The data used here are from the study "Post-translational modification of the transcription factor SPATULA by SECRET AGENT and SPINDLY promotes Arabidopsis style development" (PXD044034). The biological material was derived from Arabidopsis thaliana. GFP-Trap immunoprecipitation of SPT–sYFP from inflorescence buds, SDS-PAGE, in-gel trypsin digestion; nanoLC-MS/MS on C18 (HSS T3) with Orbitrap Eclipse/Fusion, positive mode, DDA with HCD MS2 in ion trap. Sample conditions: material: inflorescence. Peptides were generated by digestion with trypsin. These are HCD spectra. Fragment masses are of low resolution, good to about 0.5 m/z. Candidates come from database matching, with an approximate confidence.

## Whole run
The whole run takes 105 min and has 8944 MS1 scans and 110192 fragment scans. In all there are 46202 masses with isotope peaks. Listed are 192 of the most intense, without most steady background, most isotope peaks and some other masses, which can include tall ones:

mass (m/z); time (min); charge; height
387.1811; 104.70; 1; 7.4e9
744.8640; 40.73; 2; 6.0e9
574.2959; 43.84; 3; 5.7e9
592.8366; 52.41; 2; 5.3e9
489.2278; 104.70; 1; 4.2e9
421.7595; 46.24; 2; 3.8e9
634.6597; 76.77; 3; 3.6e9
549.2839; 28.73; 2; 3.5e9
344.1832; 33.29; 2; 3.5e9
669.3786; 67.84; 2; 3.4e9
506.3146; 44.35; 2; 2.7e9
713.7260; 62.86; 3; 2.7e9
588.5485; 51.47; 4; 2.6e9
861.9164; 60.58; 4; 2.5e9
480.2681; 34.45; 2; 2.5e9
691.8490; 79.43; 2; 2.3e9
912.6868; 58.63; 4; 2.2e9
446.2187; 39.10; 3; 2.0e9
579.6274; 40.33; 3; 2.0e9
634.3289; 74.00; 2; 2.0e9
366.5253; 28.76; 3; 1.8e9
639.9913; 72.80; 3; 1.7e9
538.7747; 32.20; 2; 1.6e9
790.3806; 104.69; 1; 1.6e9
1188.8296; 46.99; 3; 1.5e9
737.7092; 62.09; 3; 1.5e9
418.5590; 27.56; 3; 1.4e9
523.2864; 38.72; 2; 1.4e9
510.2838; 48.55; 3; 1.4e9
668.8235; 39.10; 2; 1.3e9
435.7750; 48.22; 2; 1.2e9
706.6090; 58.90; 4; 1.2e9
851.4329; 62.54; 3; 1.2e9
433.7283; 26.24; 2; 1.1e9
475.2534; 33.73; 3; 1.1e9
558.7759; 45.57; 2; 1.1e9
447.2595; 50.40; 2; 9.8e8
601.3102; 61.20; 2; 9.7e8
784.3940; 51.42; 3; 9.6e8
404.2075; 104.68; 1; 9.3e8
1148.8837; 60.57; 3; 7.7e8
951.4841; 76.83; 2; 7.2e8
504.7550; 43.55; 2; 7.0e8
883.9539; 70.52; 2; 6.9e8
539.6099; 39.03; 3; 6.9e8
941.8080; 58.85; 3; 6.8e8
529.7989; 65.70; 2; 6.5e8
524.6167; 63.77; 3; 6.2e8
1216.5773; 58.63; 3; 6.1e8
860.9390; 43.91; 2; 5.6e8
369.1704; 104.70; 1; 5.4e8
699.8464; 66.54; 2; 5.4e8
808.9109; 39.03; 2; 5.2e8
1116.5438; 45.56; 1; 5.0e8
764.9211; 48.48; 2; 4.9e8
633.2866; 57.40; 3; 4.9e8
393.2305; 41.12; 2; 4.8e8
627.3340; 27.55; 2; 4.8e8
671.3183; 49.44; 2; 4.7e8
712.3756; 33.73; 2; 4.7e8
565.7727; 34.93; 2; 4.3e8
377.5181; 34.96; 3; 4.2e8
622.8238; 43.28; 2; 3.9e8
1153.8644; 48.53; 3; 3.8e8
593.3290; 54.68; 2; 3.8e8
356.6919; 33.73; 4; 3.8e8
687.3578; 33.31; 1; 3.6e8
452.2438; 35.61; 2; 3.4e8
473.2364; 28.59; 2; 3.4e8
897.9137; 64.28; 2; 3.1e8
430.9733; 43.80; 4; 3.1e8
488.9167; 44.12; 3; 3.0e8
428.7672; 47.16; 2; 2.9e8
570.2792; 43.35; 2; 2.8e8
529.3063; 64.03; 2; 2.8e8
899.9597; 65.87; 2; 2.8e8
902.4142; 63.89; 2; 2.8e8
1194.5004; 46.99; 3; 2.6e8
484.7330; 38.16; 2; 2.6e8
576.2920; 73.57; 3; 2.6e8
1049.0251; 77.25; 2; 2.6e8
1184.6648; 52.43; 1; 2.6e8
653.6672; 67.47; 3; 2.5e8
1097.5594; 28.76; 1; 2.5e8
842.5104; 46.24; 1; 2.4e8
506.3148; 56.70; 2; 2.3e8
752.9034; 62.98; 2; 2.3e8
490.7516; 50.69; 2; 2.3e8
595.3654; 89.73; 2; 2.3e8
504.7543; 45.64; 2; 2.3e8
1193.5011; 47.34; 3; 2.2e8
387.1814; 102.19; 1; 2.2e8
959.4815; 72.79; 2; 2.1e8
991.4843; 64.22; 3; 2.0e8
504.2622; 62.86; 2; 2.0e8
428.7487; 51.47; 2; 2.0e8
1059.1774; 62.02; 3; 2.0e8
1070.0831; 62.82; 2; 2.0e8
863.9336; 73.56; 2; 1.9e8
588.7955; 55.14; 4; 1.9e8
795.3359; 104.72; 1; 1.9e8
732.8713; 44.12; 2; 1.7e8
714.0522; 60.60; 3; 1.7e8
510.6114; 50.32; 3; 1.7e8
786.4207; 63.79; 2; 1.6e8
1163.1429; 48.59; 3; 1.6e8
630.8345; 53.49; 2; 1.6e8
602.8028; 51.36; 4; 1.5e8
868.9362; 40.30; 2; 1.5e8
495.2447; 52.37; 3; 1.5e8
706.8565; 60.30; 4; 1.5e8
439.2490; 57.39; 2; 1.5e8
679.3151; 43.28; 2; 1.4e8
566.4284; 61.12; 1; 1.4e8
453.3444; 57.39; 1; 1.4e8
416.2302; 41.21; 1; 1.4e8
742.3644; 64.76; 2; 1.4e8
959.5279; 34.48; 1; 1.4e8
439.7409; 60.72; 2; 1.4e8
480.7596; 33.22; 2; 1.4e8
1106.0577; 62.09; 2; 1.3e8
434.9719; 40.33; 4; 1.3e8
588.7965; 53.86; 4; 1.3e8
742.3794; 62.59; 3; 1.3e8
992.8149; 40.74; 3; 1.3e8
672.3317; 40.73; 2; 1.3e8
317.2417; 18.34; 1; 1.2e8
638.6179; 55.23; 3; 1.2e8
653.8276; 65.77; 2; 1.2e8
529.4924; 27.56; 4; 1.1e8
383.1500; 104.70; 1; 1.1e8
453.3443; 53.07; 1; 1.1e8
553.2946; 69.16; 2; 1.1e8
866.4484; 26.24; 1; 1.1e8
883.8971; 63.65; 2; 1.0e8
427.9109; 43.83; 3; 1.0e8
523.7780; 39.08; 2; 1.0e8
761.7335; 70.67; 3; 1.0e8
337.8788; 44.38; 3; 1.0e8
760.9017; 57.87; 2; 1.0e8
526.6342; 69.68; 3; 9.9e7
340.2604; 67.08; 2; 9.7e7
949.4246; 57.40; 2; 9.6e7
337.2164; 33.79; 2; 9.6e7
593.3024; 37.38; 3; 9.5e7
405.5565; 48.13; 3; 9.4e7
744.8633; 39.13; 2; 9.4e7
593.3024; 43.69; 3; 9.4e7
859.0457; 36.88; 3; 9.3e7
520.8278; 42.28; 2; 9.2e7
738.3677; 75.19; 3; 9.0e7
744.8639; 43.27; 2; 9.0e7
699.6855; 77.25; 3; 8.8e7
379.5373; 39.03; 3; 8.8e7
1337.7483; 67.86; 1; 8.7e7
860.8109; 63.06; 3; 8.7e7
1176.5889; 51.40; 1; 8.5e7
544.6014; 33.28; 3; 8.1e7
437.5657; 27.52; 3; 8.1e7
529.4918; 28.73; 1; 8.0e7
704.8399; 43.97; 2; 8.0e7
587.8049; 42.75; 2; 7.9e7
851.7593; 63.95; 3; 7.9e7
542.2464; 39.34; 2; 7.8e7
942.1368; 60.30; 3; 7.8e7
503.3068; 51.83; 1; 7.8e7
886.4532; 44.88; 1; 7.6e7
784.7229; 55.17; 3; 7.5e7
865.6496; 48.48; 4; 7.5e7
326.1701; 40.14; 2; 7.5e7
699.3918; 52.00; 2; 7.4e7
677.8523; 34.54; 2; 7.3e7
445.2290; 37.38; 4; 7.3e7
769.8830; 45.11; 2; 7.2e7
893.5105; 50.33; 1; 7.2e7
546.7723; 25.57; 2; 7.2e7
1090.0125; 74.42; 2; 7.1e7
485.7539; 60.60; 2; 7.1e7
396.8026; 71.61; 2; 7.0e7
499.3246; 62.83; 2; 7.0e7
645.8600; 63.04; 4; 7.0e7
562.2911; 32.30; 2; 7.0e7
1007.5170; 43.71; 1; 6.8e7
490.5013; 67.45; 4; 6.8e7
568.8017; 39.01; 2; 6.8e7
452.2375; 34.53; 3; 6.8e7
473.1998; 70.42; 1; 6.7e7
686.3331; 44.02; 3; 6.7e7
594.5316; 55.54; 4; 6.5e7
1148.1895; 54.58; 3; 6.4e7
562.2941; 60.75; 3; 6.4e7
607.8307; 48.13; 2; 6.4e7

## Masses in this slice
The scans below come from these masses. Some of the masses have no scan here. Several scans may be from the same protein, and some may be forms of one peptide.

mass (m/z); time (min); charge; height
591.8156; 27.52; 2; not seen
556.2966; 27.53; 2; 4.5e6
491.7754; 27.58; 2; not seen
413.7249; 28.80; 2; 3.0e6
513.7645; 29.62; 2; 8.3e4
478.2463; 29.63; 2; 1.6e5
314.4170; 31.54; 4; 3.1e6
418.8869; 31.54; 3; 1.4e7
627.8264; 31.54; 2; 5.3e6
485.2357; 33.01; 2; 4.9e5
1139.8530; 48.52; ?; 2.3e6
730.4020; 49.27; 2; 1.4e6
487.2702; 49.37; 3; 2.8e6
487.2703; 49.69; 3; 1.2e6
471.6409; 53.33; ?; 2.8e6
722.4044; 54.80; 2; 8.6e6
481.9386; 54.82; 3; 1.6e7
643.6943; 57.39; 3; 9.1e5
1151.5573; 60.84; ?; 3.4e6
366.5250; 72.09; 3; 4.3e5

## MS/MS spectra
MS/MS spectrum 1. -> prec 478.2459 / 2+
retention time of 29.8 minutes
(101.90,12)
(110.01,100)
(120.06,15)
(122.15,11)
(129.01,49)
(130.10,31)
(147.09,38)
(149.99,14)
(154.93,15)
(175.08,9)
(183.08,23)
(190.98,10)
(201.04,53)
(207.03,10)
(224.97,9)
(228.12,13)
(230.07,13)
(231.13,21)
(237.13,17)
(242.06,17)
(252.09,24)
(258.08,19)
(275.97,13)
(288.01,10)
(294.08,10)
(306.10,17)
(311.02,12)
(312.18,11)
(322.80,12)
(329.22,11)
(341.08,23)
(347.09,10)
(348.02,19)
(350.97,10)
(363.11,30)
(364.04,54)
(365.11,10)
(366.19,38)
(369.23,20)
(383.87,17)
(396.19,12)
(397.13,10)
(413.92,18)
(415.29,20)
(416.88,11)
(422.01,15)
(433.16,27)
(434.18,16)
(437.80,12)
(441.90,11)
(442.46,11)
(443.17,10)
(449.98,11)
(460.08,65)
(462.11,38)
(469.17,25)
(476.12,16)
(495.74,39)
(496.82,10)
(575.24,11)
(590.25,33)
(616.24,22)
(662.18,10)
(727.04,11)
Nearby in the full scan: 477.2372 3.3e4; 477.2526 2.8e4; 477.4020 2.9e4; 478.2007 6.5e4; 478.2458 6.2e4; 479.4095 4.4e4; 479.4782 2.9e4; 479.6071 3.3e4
Top candidate: EVHNLSEK (99%)
Peak labels:
m/z 101.90: a1
m/z 110.01: immonium H
m/z 129.01: y1-18
m/z 147.09: y1
m/z 201.04: a2
m/z 275.97: y2
m/z 348.02: b3-18
m/z 363.11: y3
m/z 364.04: y6(2+)
m/z 366.19: b3
m/z 413.92: y7(2+)
m/z 462.11: b4-18
m/z 469.17: p-18(2+)
m/z 476.12: y4
m/z 575.24: b5-18
m/z 590.25: y5

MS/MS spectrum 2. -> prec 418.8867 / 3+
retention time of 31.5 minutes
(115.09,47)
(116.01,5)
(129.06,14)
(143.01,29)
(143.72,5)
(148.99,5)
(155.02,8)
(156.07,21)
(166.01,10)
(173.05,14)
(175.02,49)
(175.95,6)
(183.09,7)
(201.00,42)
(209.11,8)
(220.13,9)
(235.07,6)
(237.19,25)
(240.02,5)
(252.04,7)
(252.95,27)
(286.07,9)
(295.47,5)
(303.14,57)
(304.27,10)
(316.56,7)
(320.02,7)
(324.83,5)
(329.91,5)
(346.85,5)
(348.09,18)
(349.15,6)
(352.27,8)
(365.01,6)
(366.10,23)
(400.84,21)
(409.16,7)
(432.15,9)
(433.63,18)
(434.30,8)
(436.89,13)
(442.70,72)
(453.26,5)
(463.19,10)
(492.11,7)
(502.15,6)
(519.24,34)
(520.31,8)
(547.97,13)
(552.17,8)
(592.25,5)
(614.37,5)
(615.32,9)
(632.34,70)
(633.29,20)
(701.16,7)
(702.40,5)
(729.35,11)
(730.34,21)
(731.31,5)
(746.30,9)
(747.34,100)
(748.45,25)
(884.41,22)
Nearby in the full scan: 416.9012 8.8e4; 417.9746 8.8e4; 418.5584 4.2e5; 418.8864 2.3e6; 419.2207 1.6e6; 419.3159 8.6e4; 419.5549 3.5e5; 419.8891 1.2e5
Top candidate: AAEVHN(deam)LSEKR (99%)
Peak labels:
m/z 115.09: a2
m/z 143.01: b2
m/z 175.02: y1
m/z 303.14: y2
m/z 316.56: y5(2+)
m/z 432.15: y3
m/z 433.63: y7-18(2+)
m/z 442.70: y7(2+)
m/z 519.24: y4
m/z 520.31: y4 13C
m/z 592.25: y10(2+)
m/z 615.32: y5-17
m/z 632.34: y5
m/z 633.29: y5 13C
m/z 729.35: y6-18
m/z 730.34: y6-17
m/z 731.31: y6-17 13C
m/z 747.34: y6
m/z 748.45: y6 13C
m/z 884.41: y7

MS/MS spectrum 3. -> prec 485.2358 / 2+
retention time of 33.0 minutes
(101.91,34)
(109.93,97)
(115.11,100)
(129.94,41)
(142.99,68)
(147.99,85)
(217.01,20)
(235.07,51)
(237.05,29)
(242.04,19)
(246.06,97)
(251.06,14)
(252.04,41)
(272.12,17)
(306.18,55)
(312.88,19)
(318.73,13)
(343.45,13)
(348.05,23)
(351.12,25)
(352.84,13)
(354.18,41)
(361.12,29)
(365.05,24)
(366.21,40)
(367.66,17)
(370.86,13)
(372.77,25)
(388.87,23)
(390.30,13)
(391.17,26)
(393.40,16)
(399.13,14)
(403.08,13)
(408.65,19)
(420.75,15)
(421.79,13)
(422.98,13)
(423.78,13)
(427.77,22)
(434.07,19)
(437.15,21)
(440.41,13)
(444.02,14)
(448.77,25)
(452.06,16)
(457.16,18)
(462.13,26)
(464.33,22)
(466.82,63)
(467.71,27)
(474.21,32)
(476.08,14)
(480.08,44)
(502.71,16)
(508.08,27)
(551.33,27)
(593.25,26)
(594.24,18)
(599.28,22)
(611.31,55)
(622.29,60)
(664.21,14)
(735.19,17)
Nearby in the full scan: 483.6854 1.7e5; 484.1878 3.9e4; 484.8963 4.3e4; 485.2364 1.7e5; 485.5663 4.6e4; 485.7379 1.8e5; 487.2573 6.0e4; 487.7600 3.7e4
Relative to scan 2, the neutral mass is about 285.18 Da lighter. Recurring here: that scan's b2. Moved by the same mass: scan 2's y6 to 462.13 (y4 here), y7 to 599.28 (y5 here).
Top candidate: AAEVHNLSE (99%)
Peak labels:
m/z 109.93: immonium H
m/z 115.11: a2
m/z 142.99: b2
m/z 147.99: y1
m/z 217.01: y2-18
m/z 235.07: y2
m/z 272.12: b3
m/z 348.05: y3
m/z 462.13: y4
m/z 476.08: p-18(2+)
m/z 599.28: y5
m/z 622.29: b6

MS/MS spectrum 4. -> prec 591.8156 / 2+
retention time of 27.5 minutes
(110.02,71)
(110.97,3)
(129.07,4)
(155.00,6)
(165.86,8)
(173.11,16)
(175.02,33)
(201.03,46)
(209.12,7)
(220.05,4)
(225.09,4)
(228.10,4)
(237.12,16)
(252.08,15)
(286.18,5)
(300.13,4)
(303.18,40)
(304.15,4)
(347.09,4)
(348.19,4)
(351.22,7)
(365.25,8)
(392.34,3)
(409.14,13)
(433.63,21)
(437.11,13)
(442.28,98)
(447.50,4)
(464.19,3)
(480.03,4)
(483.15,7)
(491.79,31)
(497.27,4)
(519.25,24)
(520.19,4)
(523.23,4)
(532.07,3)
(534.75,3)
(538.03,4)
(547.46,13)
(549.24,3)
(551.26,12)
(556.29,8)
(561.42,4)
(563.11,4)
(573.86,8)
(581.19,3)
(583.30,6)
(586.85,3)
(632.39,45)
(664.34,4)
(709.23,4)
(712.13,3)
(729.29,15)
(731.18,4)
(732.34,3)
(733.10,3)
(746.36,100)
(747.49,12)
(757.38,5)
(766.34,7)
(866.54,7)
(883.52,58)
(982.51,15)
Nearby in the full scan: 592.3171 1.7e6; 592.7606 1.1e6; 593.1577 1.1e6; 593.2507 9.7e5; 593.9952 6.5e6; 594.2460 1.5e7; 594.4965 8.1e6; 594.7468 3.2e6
Against scan 2, the neutral mass is about 72.02 Da lighter. The peaks in common include scan 2's y1, y2, y4, y5 and y7(2+). Moved by the same mass, divided by the ion's charge: that scan's y10(2+) to 556.29 (y9(2+) here).
Top candidate: AEVHNLSEKR (99%)
Peak labels:
m/z 110.02: immonium H
m/z 173.11: a2
m/z 175.02: y1
m/z 201.03: b2
m/z 286.18: y2-17
m/z 300.13: b3
m/z 303.18: y2
m/z 409.14: a4
m/z 437.11: b4
m/z 442.28: y7(2+)
m/z 491.79: y8(2+)
m/z 519.25: y4
m/z 520.19: y4 13C
m/z 523.23: a5
m/z 547.46: y9-18(2+)
m/z 551.26: b5
m/z 556.29: y9(2+)
m/z 632.39: y5
m/z 664.34: b6
m/z 729.29: y6-17
m/z 746.36: y6
m/z 747.49: y6 13C
m/z 883.52: y7
m/z 982.51: y8

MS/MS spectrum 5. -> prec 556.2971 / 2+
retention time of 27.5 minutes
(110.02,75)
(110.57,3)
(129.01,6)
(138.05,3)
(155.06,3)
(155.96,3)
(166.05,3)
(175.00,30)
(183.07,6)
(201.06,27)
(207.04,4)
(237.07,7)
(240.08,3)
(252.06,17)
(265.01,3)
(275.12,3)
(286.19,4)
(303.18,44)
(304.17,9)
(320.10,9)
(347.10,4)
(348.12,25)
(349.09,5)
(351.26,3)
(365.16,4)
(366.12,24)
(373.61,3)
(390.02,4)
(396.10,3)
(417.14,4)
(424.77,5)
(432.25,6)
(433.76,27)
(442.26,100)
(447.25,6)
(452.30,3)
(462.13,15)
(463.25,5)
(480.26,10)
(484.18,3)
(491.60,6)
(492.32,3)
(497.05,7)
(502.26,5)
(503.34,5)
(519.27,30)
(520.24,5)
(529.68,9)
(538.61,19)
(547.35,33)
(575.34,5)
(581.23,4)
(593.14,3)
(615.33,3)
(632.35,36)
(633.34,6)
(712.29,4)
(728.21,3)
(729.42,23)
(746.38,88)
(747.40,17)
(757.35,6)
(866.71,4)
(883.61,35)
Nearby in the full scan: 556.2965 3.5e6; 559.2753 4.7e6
Compared with scan 4, this peptide measures about 71.04 Da lighter. Recurring here: that scan's y1, y2, y4, y5, y6, y7 and y7(2+). Shifted by that mass: that scan's b4 to 366.12 (b3 here), b5 to 480.26 (b4 here).
Top candidate: EVHNLSEKR (99%)
Peak labels:
m/z 110.02: immonium H
m/z 175.00: y1
m/z 201.06: a2
m/z 286.19: y2-17
m/z 303.18: y2
m/z 348.12: b3-18
m/z 366.12: b3
m/z 432.25: y3
m/z 442.26: y7(2+)
m/z 462.13: b4-18
m/z 480.26: b4
m/z 502.26: y4-17
m/z 519.27: y4
m/z 520.24: y4 13C
m/z 547.35: p-18(2+)
m/z 575.34: b5-18
m/z 615.33: y5-17
m/z 632.35: y5
m/z 633.34: y5 13C
m/z 729.42: y6-17
m/z 746.38: y6
m/z 747.40: y6 13C
m/z 883.61: y7

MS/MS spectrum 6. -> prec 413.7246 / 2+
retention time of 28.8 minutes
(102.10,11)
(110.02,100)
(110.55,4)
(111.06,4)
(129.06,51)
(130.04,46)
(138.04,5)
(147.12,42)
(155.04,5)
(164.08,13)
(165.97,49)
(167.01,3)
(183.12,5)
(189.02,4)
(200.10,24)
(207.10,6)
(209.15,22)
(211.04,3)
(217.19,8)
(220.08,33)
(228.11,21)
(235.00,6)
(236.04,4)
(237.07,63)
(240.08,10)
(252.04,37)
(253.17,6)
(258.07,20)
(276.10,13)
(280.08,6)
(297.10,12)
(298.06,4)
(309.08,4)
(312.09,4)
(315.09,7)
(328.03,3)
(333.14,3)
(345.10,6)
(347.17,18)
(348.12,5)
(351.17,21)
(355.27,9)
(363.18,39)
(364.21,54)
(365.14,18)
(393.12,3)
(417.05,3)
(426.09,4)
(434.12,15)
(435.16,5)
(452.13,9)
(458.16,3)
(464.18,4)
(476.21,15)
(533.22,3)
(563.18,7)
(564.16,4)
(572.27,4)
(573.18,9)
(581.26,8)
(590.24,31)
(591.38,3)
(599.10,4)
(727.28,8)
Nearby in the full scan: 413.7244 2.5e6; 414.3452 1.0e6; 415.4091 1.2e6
Compared with scan 1, the neutral mass is about 129.04 Da lighter. Shared peaks include that scan's y1, y2, y3, y4, y5 and y6(2+). Shifted by that mass: scan 1's b3 to 237.07 (b2 here).
Top candidate: VHNLSEK (99%)
Peak labels:
m/z 110.02: immonium H
m/z 129.06: y1-18
m/z 147.12: y1
m/z 209.15: a2
m/z 237.07: b2
m/z 258.07: y2-18
m/z 276.10: y2
m/z 333.14: b3-18
m/z 345.10: y3-18
m/z 351.17: b3
m/z 355.27: y6-18(2+)
m/z 363.18: y3
m/z 364.21: y6(2+)
m/z 458.16: y4-18
m/z 464.18: b4
m/z 476.21: y4
m/z 533.22: b5-18
m/z 572.27: y5-18
m/z 573.18: y5-17
m/z 590.24: y5
m/z 591.38: y5 13C
m/z 727.28: y6

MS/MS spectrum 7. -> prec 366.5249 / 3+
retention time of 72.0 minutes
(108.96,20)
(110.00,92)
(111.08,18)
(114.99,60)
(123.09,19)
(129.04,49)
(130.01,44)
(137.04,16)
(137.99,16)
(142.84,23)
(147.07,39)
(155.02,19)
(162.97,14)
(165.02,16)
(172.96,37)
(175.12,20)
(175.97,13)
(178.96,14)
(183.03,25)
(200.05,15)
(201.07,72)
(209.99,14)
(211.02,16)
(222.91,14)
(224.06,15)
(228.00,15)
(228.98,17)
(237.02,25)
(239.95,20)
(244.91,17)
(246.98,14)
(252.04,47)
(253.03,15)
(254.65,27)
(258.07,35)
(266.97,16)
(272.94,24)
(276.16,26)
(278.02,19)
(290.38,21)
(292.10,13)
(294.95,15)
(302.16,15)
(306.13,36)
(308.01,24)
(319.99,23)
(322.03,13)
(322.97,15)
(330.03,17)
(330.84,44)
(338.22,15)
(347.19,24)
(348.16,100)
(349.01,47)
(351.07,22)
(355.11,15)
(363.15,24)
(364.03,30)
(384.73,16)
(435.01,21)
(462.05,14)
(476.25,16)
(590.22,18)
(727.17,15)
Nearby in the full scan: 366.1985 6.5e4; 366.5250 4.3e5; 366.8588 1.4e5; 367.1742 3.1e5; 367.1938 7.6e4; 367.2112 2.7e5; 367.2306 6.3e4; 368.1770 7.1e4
Compared with scan 3, this peptide measures about 128.10 Da heavier. Moved by the same mass: that scan's y1 to 276.16 (y2 here), y2 to 363.15 (y3 here), y4 to 590.22 (y5 here).
Top candidate: AAEVHNLSEK (99%)
Peak labels:
m/z 110.00: immonium H
m/z 114.99: a2
m/z 129.04: y1-18
m/z 147.07: y1
m/z 254.65: b5(2+)
m/z 276.16: y2
m/z 363.15: y3
m/z 476.25: y4 or b9(2+)
m/z 590.22: y5

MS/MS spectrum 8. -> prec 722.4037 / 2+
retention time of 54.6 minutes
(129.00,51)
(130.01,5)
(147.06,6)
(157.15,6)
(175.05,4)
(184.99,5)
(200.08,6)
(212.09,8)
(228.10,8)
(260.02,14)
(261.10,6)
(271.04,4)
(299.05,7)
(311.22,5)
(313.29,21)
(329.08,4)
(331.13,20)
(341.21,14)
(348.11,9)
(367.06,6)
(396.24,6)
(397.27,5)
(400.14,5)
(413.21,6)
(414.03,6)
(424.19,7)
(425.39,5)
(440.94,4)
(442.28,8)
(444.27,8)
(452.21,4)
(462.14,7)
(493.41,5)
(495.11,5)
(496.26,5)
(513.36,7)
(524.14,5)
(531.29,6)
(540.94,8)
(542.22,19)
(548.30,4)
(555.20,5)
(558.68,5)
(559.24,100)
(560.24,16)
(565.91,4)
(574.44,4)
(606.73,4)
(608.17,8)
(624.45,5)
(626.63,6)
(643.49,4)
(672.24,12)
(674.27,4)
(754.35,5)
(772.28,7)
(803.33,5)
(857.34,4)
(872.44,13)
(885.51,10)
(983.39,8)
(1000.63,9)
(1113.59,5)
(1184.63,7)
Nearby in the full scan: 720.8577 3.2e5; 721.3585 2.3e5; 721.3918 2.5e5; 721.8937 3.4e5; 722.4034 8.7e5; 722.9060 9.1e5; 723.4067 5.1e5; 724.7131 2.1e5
Top candidate: MKALQSLIPNSNK (99%)
Peak labels:
m/z 129.00: y1-18
m/z 147.06: y1
m/z 260.02: b2
m/z 261.10: y2
m/z 331.13: b3
m/z 348.11: y3
m/z 462.14: y4
m/z 542.22: y5-17
m/z 555.20: b5-17
m/z 559.24: y5
m/z 560.24: y5 13C
m/z 672.24: y6
m/z 754.35: b7-18
m/z 772.28: b7
m/z 872.44: y8
m/z 885.51: b8
m/z 983.39: y9-17
m/z 1000.63: y9
m/z 1113.59: y10
m/z 1184.63: y11

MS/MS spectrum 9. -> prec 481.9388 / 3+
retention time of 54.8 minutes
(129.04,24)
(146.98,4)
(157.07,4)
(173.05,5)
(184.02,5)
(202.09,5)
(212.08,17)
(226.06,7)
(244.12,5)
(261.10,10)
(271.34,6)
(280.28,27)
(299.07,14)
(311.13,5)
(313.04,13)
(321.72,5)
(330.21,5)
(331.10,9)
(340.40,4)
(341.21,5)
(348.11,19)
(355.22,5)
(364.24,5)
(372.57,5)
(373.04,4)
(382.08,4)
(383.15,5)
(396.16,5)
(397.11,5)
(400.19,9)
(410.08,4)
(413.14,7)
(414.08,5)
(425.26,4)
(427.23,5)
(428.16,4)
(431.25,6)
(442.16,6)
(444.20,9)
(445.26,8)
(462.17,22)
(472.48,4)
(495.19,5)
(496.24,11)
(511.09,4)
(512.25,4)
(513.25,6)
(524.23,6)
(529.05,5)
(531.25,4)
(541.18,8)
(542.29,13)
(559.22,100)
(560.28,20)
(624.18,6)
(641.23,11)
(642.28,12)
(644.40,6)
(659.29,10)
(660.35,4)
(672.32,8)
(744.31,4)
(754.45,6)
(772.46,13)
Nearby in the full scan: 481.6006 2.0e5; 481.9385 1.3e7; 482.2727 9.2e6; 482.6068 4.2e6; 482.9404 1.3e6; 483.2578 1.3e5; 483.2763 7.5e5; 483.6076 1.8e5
The same neutral mass as scan 8, in a different charge state and at about the same time. Shared peaks include scan 8's b3, b7, y1, y2, y3, y4, y5 and y6.
Top candidate: MKALQSLIPNSNK (99%)
Peak labels:
m/z 129.04: y1-18
m/z 146.98: y1
m/z 244.12: y2-17
m/z 261.10: y2
m/z 280.28: y5(2+)
m/z 313.04: b3-18
m/z 331.10: b3
m/z 348.11: y3
m/z 427.23: b4-17
m/z 444.20: b4
m/z 462.17: y4
m/z 541.18: y5-18
m/z 542.29: y5-17
m/z 559.22: y5
m/z 560.28: y5 13C
m/z 642.28: b6-17
m/z 659.29: b6
m/z 660.35: b6 13C
m/z 672.32: y6
m/z 772.46: b7

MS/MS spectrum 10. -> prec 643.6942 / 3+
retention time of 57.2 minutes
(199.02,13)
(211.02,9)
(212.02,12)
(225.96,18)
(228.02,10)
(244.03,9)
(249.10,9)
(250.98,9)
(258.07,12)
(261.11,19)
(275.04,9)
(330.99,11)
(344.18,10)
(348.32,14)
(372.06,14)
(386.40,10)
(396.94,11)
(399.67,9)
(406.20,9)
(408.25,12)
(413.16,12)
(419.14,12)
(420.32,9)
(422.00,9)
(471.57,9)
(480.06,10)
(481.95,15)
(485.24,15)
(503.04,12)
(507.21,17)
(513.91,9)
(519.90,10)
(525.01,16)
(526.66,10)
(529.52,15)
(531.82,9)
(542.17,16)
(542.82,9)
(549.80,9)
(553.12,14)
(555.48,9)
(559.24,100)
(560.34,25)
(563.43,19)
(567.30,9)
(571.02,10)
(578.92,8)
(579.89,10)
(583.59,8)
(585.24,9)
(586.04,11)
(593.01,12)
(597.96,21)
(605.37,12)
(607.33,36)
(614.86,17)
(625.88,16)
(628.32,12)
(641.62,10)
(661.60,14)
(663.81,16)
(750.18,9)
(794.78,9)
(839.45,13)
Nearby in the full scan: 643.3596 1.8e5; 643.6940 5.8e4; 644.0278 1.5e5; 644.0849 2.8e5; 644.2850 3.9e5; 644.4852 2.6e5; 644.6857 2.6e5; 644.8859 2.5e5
Top candidate: INEKMKALQSLIPNSNK with an M+1 precursor (30%)
Peak labels:
m/z 228.02: b2
m/z 261.11: y2
m/z 348.32: y3
m/z 485.24: b4
m/z 559.24: y5
m/z 560.34: y5 13C
m/z 593.01: y11(2+)

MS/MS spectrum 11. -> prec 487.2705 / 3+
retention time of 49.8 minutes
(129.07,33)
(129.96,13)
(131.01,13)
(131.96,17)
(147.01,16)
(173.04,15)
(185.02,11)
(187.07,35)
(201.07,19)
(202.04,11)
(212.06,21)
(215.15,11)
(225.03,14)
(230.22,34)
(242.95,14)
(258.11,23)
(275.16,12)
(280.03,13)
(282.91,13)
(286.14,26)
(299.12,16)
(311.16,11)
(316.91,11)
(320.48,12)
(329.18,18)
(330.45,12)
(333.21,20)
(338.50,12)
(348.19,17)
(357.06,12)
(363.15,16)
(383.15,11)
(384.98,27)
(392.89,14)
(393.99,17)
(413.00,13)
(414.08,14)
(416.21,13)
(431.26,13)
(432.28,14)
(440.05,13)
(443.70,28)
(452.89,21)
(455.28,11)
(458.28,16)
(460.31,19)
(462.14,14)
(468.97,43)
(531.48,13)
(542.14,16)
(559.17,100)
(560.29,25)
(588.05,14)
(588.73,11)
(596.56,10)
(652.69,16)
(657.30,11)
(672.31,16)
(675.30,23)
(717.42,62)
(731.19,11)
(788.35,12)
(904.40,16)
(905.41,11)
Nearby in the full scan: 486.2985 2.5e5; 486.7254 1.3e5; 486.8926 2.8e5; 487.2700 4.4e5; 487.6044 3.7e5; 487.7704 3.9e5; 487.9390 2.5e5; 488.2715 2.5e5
Compared with scan 9, this peptide measures about 16.00 Da heavier. Recurring here: that scan's y1, y3, y4, y5 and y6. Moved by the same mass: scan 9's b4 to 460.31, b6 to 675.30, b7 to 788.35.
Top candidate: M(ox)KALQSLIPNSNK (99%)
Peak labels:
m/z 129.07: y1-18
m/z 147.01: y1
m/z 258.11: b2-18
m/z 329.18: b3-18 or b6-18(2+)
m/z 338.50: b6(2+)
m/z 348.19: y3
m/z 460.31: b4
m/z 462.14: y4
m/z 559.17: y5
m/z 560.29: y5 13C
m/z 672.31: y6
m/z 675.30: b6
m/z 788.35: b7

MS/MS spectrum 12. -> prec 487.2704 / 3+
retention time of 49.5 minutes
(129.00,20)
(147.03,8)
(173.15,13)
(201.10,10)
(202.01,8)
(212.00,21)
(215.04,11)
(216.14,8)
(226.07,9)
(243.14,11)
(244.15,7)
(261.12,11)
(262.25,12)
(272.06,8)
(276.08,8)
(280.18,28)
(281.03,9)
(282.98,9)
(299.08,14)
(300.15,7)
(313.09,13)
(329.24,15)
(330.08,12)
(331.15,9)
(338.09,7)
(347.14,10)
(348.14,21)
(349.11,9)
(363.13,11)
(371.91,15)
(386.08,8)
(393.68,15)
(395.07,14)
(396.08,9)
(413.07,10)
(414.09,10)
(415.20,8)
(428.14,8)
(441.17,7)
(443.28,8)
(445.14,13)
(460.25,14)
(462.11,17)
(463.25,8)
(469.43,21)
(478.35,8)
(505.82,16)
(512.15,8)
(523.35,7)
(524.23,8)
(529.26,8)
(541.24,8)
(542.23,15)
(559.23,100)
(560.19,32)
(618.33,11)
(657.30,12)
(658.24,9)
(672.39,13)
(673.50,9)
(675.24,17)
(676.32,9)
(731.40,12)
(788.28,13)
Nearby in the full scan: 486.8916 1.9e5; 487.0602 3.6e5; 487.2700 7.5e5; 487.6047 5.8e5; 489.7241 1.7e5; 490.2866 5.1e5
The same precursor as scan 11 and at about the same time. Shared peaks include scan 11's b6, b6(2+), b7, y1, y3, y4, y5 and y6.
Top candidate: M(ox)KALQSLIPNSNK (99%)
Peak labels:
m/z 147.03: y1
m/z 243.14: y2-18
m/z 261.12: y2
m/z 276.08: b2
m/z 338.09: b6(2+)
m/z 347.14: b3
m/z 348.14: y3
m/z 445.14: y4-17
m/z 460.25: b4
m/z 462.11: y4
m/z 541.24: y5-18
m/z 542.23: y5-17
m/z 559.23: y5
m/z 560.19: y5 13C
m/z 672.39: y6
m/z 675.24: b6
m/z 676.32: b6 13C
m/z 788.28: b7

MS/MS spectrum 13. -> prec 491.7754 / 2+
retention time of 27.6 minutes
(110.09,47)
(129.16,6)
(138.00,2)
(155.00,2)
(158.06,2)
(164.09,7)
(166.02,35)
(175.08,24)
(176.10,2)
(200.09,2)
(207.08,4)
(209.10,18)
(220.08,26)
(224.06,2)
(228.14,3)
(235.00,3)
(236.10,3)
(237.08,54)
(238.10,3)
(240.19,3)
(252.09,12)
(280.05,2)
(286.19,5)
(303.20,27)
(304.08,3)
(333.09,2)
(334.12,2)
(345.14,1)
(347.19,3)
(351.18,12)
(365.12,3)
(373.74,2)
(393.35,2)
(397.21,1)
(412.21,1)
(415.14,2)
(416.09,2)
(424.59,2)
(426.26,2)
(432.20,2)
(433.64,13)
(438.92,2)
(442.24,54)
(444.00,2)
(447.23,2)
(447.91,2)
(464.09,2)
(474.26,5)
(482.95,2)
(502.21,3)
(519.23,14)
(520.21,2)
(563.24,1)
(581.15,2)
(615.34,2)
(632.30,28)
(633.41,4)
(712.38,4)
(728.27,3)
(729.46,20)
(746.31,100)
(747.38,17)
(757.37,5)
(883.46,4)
Relative to scan 5, this peptide measures about 129.04 Da lighter. Shared peaks include that scan's y1, y2, y3, y4, y5, y6, y7 and y7(2+). Moved by the same mass: that scan's b3 to 237.08 (b2 here), b4 to 351.18 (b3 here).
Top candidate: VHNLSEKR (99%)
Peak labels:
m/z 110.09: immonium H
m/z 175.08: y1
m/z 209.10: a2
m/z 220.08: b2-17
m/z 237.08: b2
m/z 286.19: y2-17
m/z 303.20: y2
m/z 334.12: b3-17
m/z 351.18: b3
m/z 432.20: y3
m/z 433.64: y7-18(2+) or y7-17(2+)
m/z 442.24: y7(2+)
m/z 502.21: y4-17
m/z 519.23: y4
m/z 520.21: y4 13C
m/z 615.34: y5-17
m/z 632.30: y5
m/z 633.41: y5 13C
m/z 728.27: y6-18
m/z 746.31: y6
m/z 747.38: y6 13C
m/z 883.46: y7

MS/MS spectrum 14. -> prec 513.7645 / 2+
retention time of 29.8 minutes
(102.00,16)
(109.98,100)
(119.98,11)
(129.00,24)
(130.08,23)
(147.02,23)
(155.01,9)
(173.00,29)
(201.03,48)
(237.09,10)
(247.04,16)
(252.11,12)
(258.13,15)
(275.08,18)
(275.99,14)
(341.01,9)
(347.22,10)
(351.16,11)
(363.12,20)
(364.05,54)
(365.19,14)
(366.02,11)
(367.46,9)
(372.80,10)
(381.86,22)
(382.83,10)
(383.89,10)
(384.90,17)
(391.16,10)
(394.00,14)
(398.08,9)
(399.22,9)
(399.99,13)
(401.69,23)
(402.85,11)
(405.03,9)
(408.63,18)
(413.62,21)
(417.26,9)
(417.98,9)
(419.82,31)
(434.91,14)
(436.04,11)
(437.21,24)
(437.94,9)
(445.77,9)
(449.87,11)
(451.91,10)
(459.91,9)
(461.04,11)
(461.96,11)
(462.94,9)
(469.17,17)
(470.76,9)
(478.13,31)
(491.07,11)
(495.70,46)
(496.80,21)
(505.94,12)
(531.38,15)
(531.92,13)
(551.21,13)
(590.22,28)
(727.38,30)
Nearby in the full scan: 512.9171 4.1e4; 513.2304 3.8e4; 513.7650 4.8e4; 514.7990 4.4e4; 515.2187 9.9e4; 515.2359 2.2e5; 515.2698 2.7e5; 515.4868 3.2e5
Relative to scan 1, this peptide measures about 71.04 Da heavier. Shared peaks include scan 1's y1, y3, y5 and y6(2+). Moved by the same mass: that scan's b3 to 437.21 (b4 here).
Top candidate: AEVHNLSEK (99%)
Peak labels:
m/z 109.98: immonium H
m/z 129.00: y1-18
m/z 147.02: y1
m/z 173.00: a2
m/z 201.03: b2
m/z 258.13: y2-18
m/z 363.12: y3
m/z 364.05: y6(2+)
m/z 437.21: b4
m/z 478.13: y8(2+)
m/z 551.21: b5
m/z 590.22: y5
m/z 727.38: y6

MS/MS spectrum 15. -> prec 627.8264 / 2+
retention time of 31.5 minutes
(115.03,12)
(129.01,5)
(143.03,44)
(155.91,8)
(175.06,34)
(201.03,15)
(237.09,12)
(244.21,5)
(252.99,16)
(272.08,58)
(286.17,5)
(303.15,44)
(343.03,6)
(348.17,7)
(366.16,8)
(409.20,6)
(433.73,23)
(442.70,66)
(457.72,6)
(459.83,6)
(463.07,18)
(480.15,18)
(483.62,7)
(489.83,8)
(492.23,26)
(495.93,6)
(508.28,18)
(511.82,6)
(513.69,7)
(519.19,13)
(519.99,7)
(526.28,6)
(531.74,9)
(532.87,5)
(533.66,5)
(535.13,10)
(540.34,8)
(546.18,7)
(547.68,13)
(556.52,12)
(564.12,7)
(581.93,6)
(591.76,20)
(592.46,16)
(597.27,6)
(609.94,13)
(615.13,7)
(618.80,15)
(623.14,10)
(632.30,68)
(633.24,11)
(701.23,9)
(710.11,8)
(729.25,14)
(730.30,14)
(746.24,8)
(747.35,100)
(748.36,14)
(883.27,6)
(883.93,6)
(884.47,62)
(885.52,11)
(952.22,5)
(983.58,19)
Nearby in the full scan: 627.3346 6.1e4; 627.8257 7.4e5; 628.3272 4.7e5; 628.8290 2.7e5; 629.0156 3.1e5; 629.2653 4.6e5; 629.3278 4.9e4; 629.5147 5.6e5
The same neutral mass as scan 2, in a different charge state and at about the same time. Shared peaks include scan 2's y1, y2, y4, y5, y6, y7, y7(2+) and y10(2+).
Top candidate: AAEVHN(deam)LSEKR (99%)
Peak labels:
m/z 115.03: a2
m/z 143.03: b2
m/z 175.06: y1
m/z 244.21: a3
m/z 272.08: b3
m/z 286.17: y2-17
m/z 303.15: y2
m/z 442.70: y7(2+)
m/z 492.23: y8(2+)
m/z 508.28: b5
m/z 519.19: y4
m/z 592.46: y10(2+)
m/z 618.80: p-18(2+)
m/z 623.14: b6
m/z 632.30: y5
m/z 633.24: y5 13C
m/z 747.35: y6
m/z 748.36: y6 13C
m/z 884.47: y7
m/z 885.52: y7 13C
m/z 983.58: y8

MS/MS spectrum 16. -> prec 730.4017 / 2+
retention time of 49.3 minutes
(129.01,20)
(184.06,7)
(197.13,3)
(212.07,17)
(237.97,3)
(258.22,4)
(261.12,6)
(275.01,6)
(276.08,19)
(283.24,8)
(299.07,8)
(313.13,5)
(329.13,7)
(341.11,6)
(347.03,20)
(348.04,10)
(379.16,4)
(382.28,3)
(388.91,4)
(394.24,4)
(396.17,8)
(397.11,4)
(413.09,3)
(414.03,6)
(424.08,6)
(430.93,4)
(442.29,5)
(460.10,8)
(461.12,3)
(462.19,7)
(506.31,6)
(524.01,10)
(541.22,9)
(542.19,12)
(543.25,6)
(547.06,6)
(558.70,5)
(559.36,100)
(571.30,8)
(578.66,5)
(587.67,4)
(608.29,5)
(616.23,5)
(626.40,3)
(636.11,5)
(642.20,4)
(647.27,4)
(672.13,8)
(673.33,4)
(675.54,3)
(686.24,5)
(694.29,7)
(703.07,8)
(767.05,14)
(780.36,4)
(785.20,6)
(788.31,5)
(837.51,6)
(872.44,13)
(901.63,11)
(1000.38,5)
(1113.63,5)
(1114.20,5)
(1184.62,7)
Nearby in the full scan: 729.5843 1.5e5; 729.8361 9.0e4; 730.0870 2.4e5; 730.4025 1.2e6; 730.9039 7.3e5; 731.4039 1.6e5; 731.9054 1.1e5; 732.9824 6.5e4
The same neutral mass as scan 12, in a different charge state and at about the same time. The peaks in common include that scan's b2, b3, b4, b7, y2, y4, y5 and y6.
Top candidate: M(ox)KALQSLIPNSNK (99%)
Peak labels:
m/z 129.01: y1-18
m/z 258.22: b2-18
m/z 261.12: y2
m/z 276.08: b2
m/z 329.13: b3-18
m/z 347.03: b3
m/z 442.29: b4-18
m/z 460.10: b4
m/z 462.19: y4
m/z 541.22: y5-18
m/z 542.19: y5-17
m/z 543.25: y5-17 13C
m/z 559.36: y5
m/z 571.30: b5-17
m/z 647.27: a6
m/z 672.13: y6
m/z 788.31: b7
m/z 872.44: y8
m/z 901.63: b8
m/z 1000.38: y9
m/z 1113.63: y10
m/z 1184.62: y11

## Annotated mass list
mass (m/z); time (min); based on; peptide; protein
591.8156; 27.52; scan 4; AEVHNLSEKR; SPT
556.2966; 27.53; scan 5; EVHNLSEKR; SPT
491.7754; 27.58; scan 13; VHNLSEKR; SPT
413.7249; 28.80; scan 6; VHNLSEK; SPT
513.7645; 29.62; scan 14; AEVHNLSEK; SPT
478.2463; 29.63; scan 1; EVHNLSEK; SPT
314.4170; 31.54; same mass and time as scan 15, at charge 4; AAEVHN(deam)LSEKR; SPT
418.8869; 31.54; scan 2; AAEVHN(deam)LSEKR; SPT
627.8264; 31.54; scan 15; AAEVHN(deam)LSEKR; SPT
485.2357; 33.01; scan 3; AAEVHNLSE; SPT (or a close relative)
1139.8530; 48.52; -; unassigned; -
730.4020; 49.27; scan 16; M(ox)KALQSLIPNSNK; SPT
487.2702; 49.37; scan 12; M(ox)KALQSLIPNSNK; SPT
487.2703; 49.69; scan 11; M(ox)KALQSLIPNSNK; SPT
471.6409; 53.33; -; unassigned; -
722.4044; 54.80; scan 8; MKALQSLIPNSNK; SPT
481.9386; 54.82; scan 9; MKALQSLIPNSNK; SPT
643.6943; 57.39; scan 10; INEKMKALQSLIPNSNK with an M+1 precursor (only a guess); SPT, if the peptide is right
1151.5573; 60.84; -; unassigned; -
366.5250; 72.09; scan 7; AAEVHNLSEK; SPT

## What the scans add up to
- Scans 1, 2, 3, 4, 5, 6, 7, 8, 9, 11, 12, 13, 14, 15 and 16: 10 peptides of Transcription factor SPATULA (SPT, Q9FUA4). These scans cover residues 198-208 and 217-229 of its 373 residues. 1 of the peptides could also come from a close relative. Scan 10 may belong here too.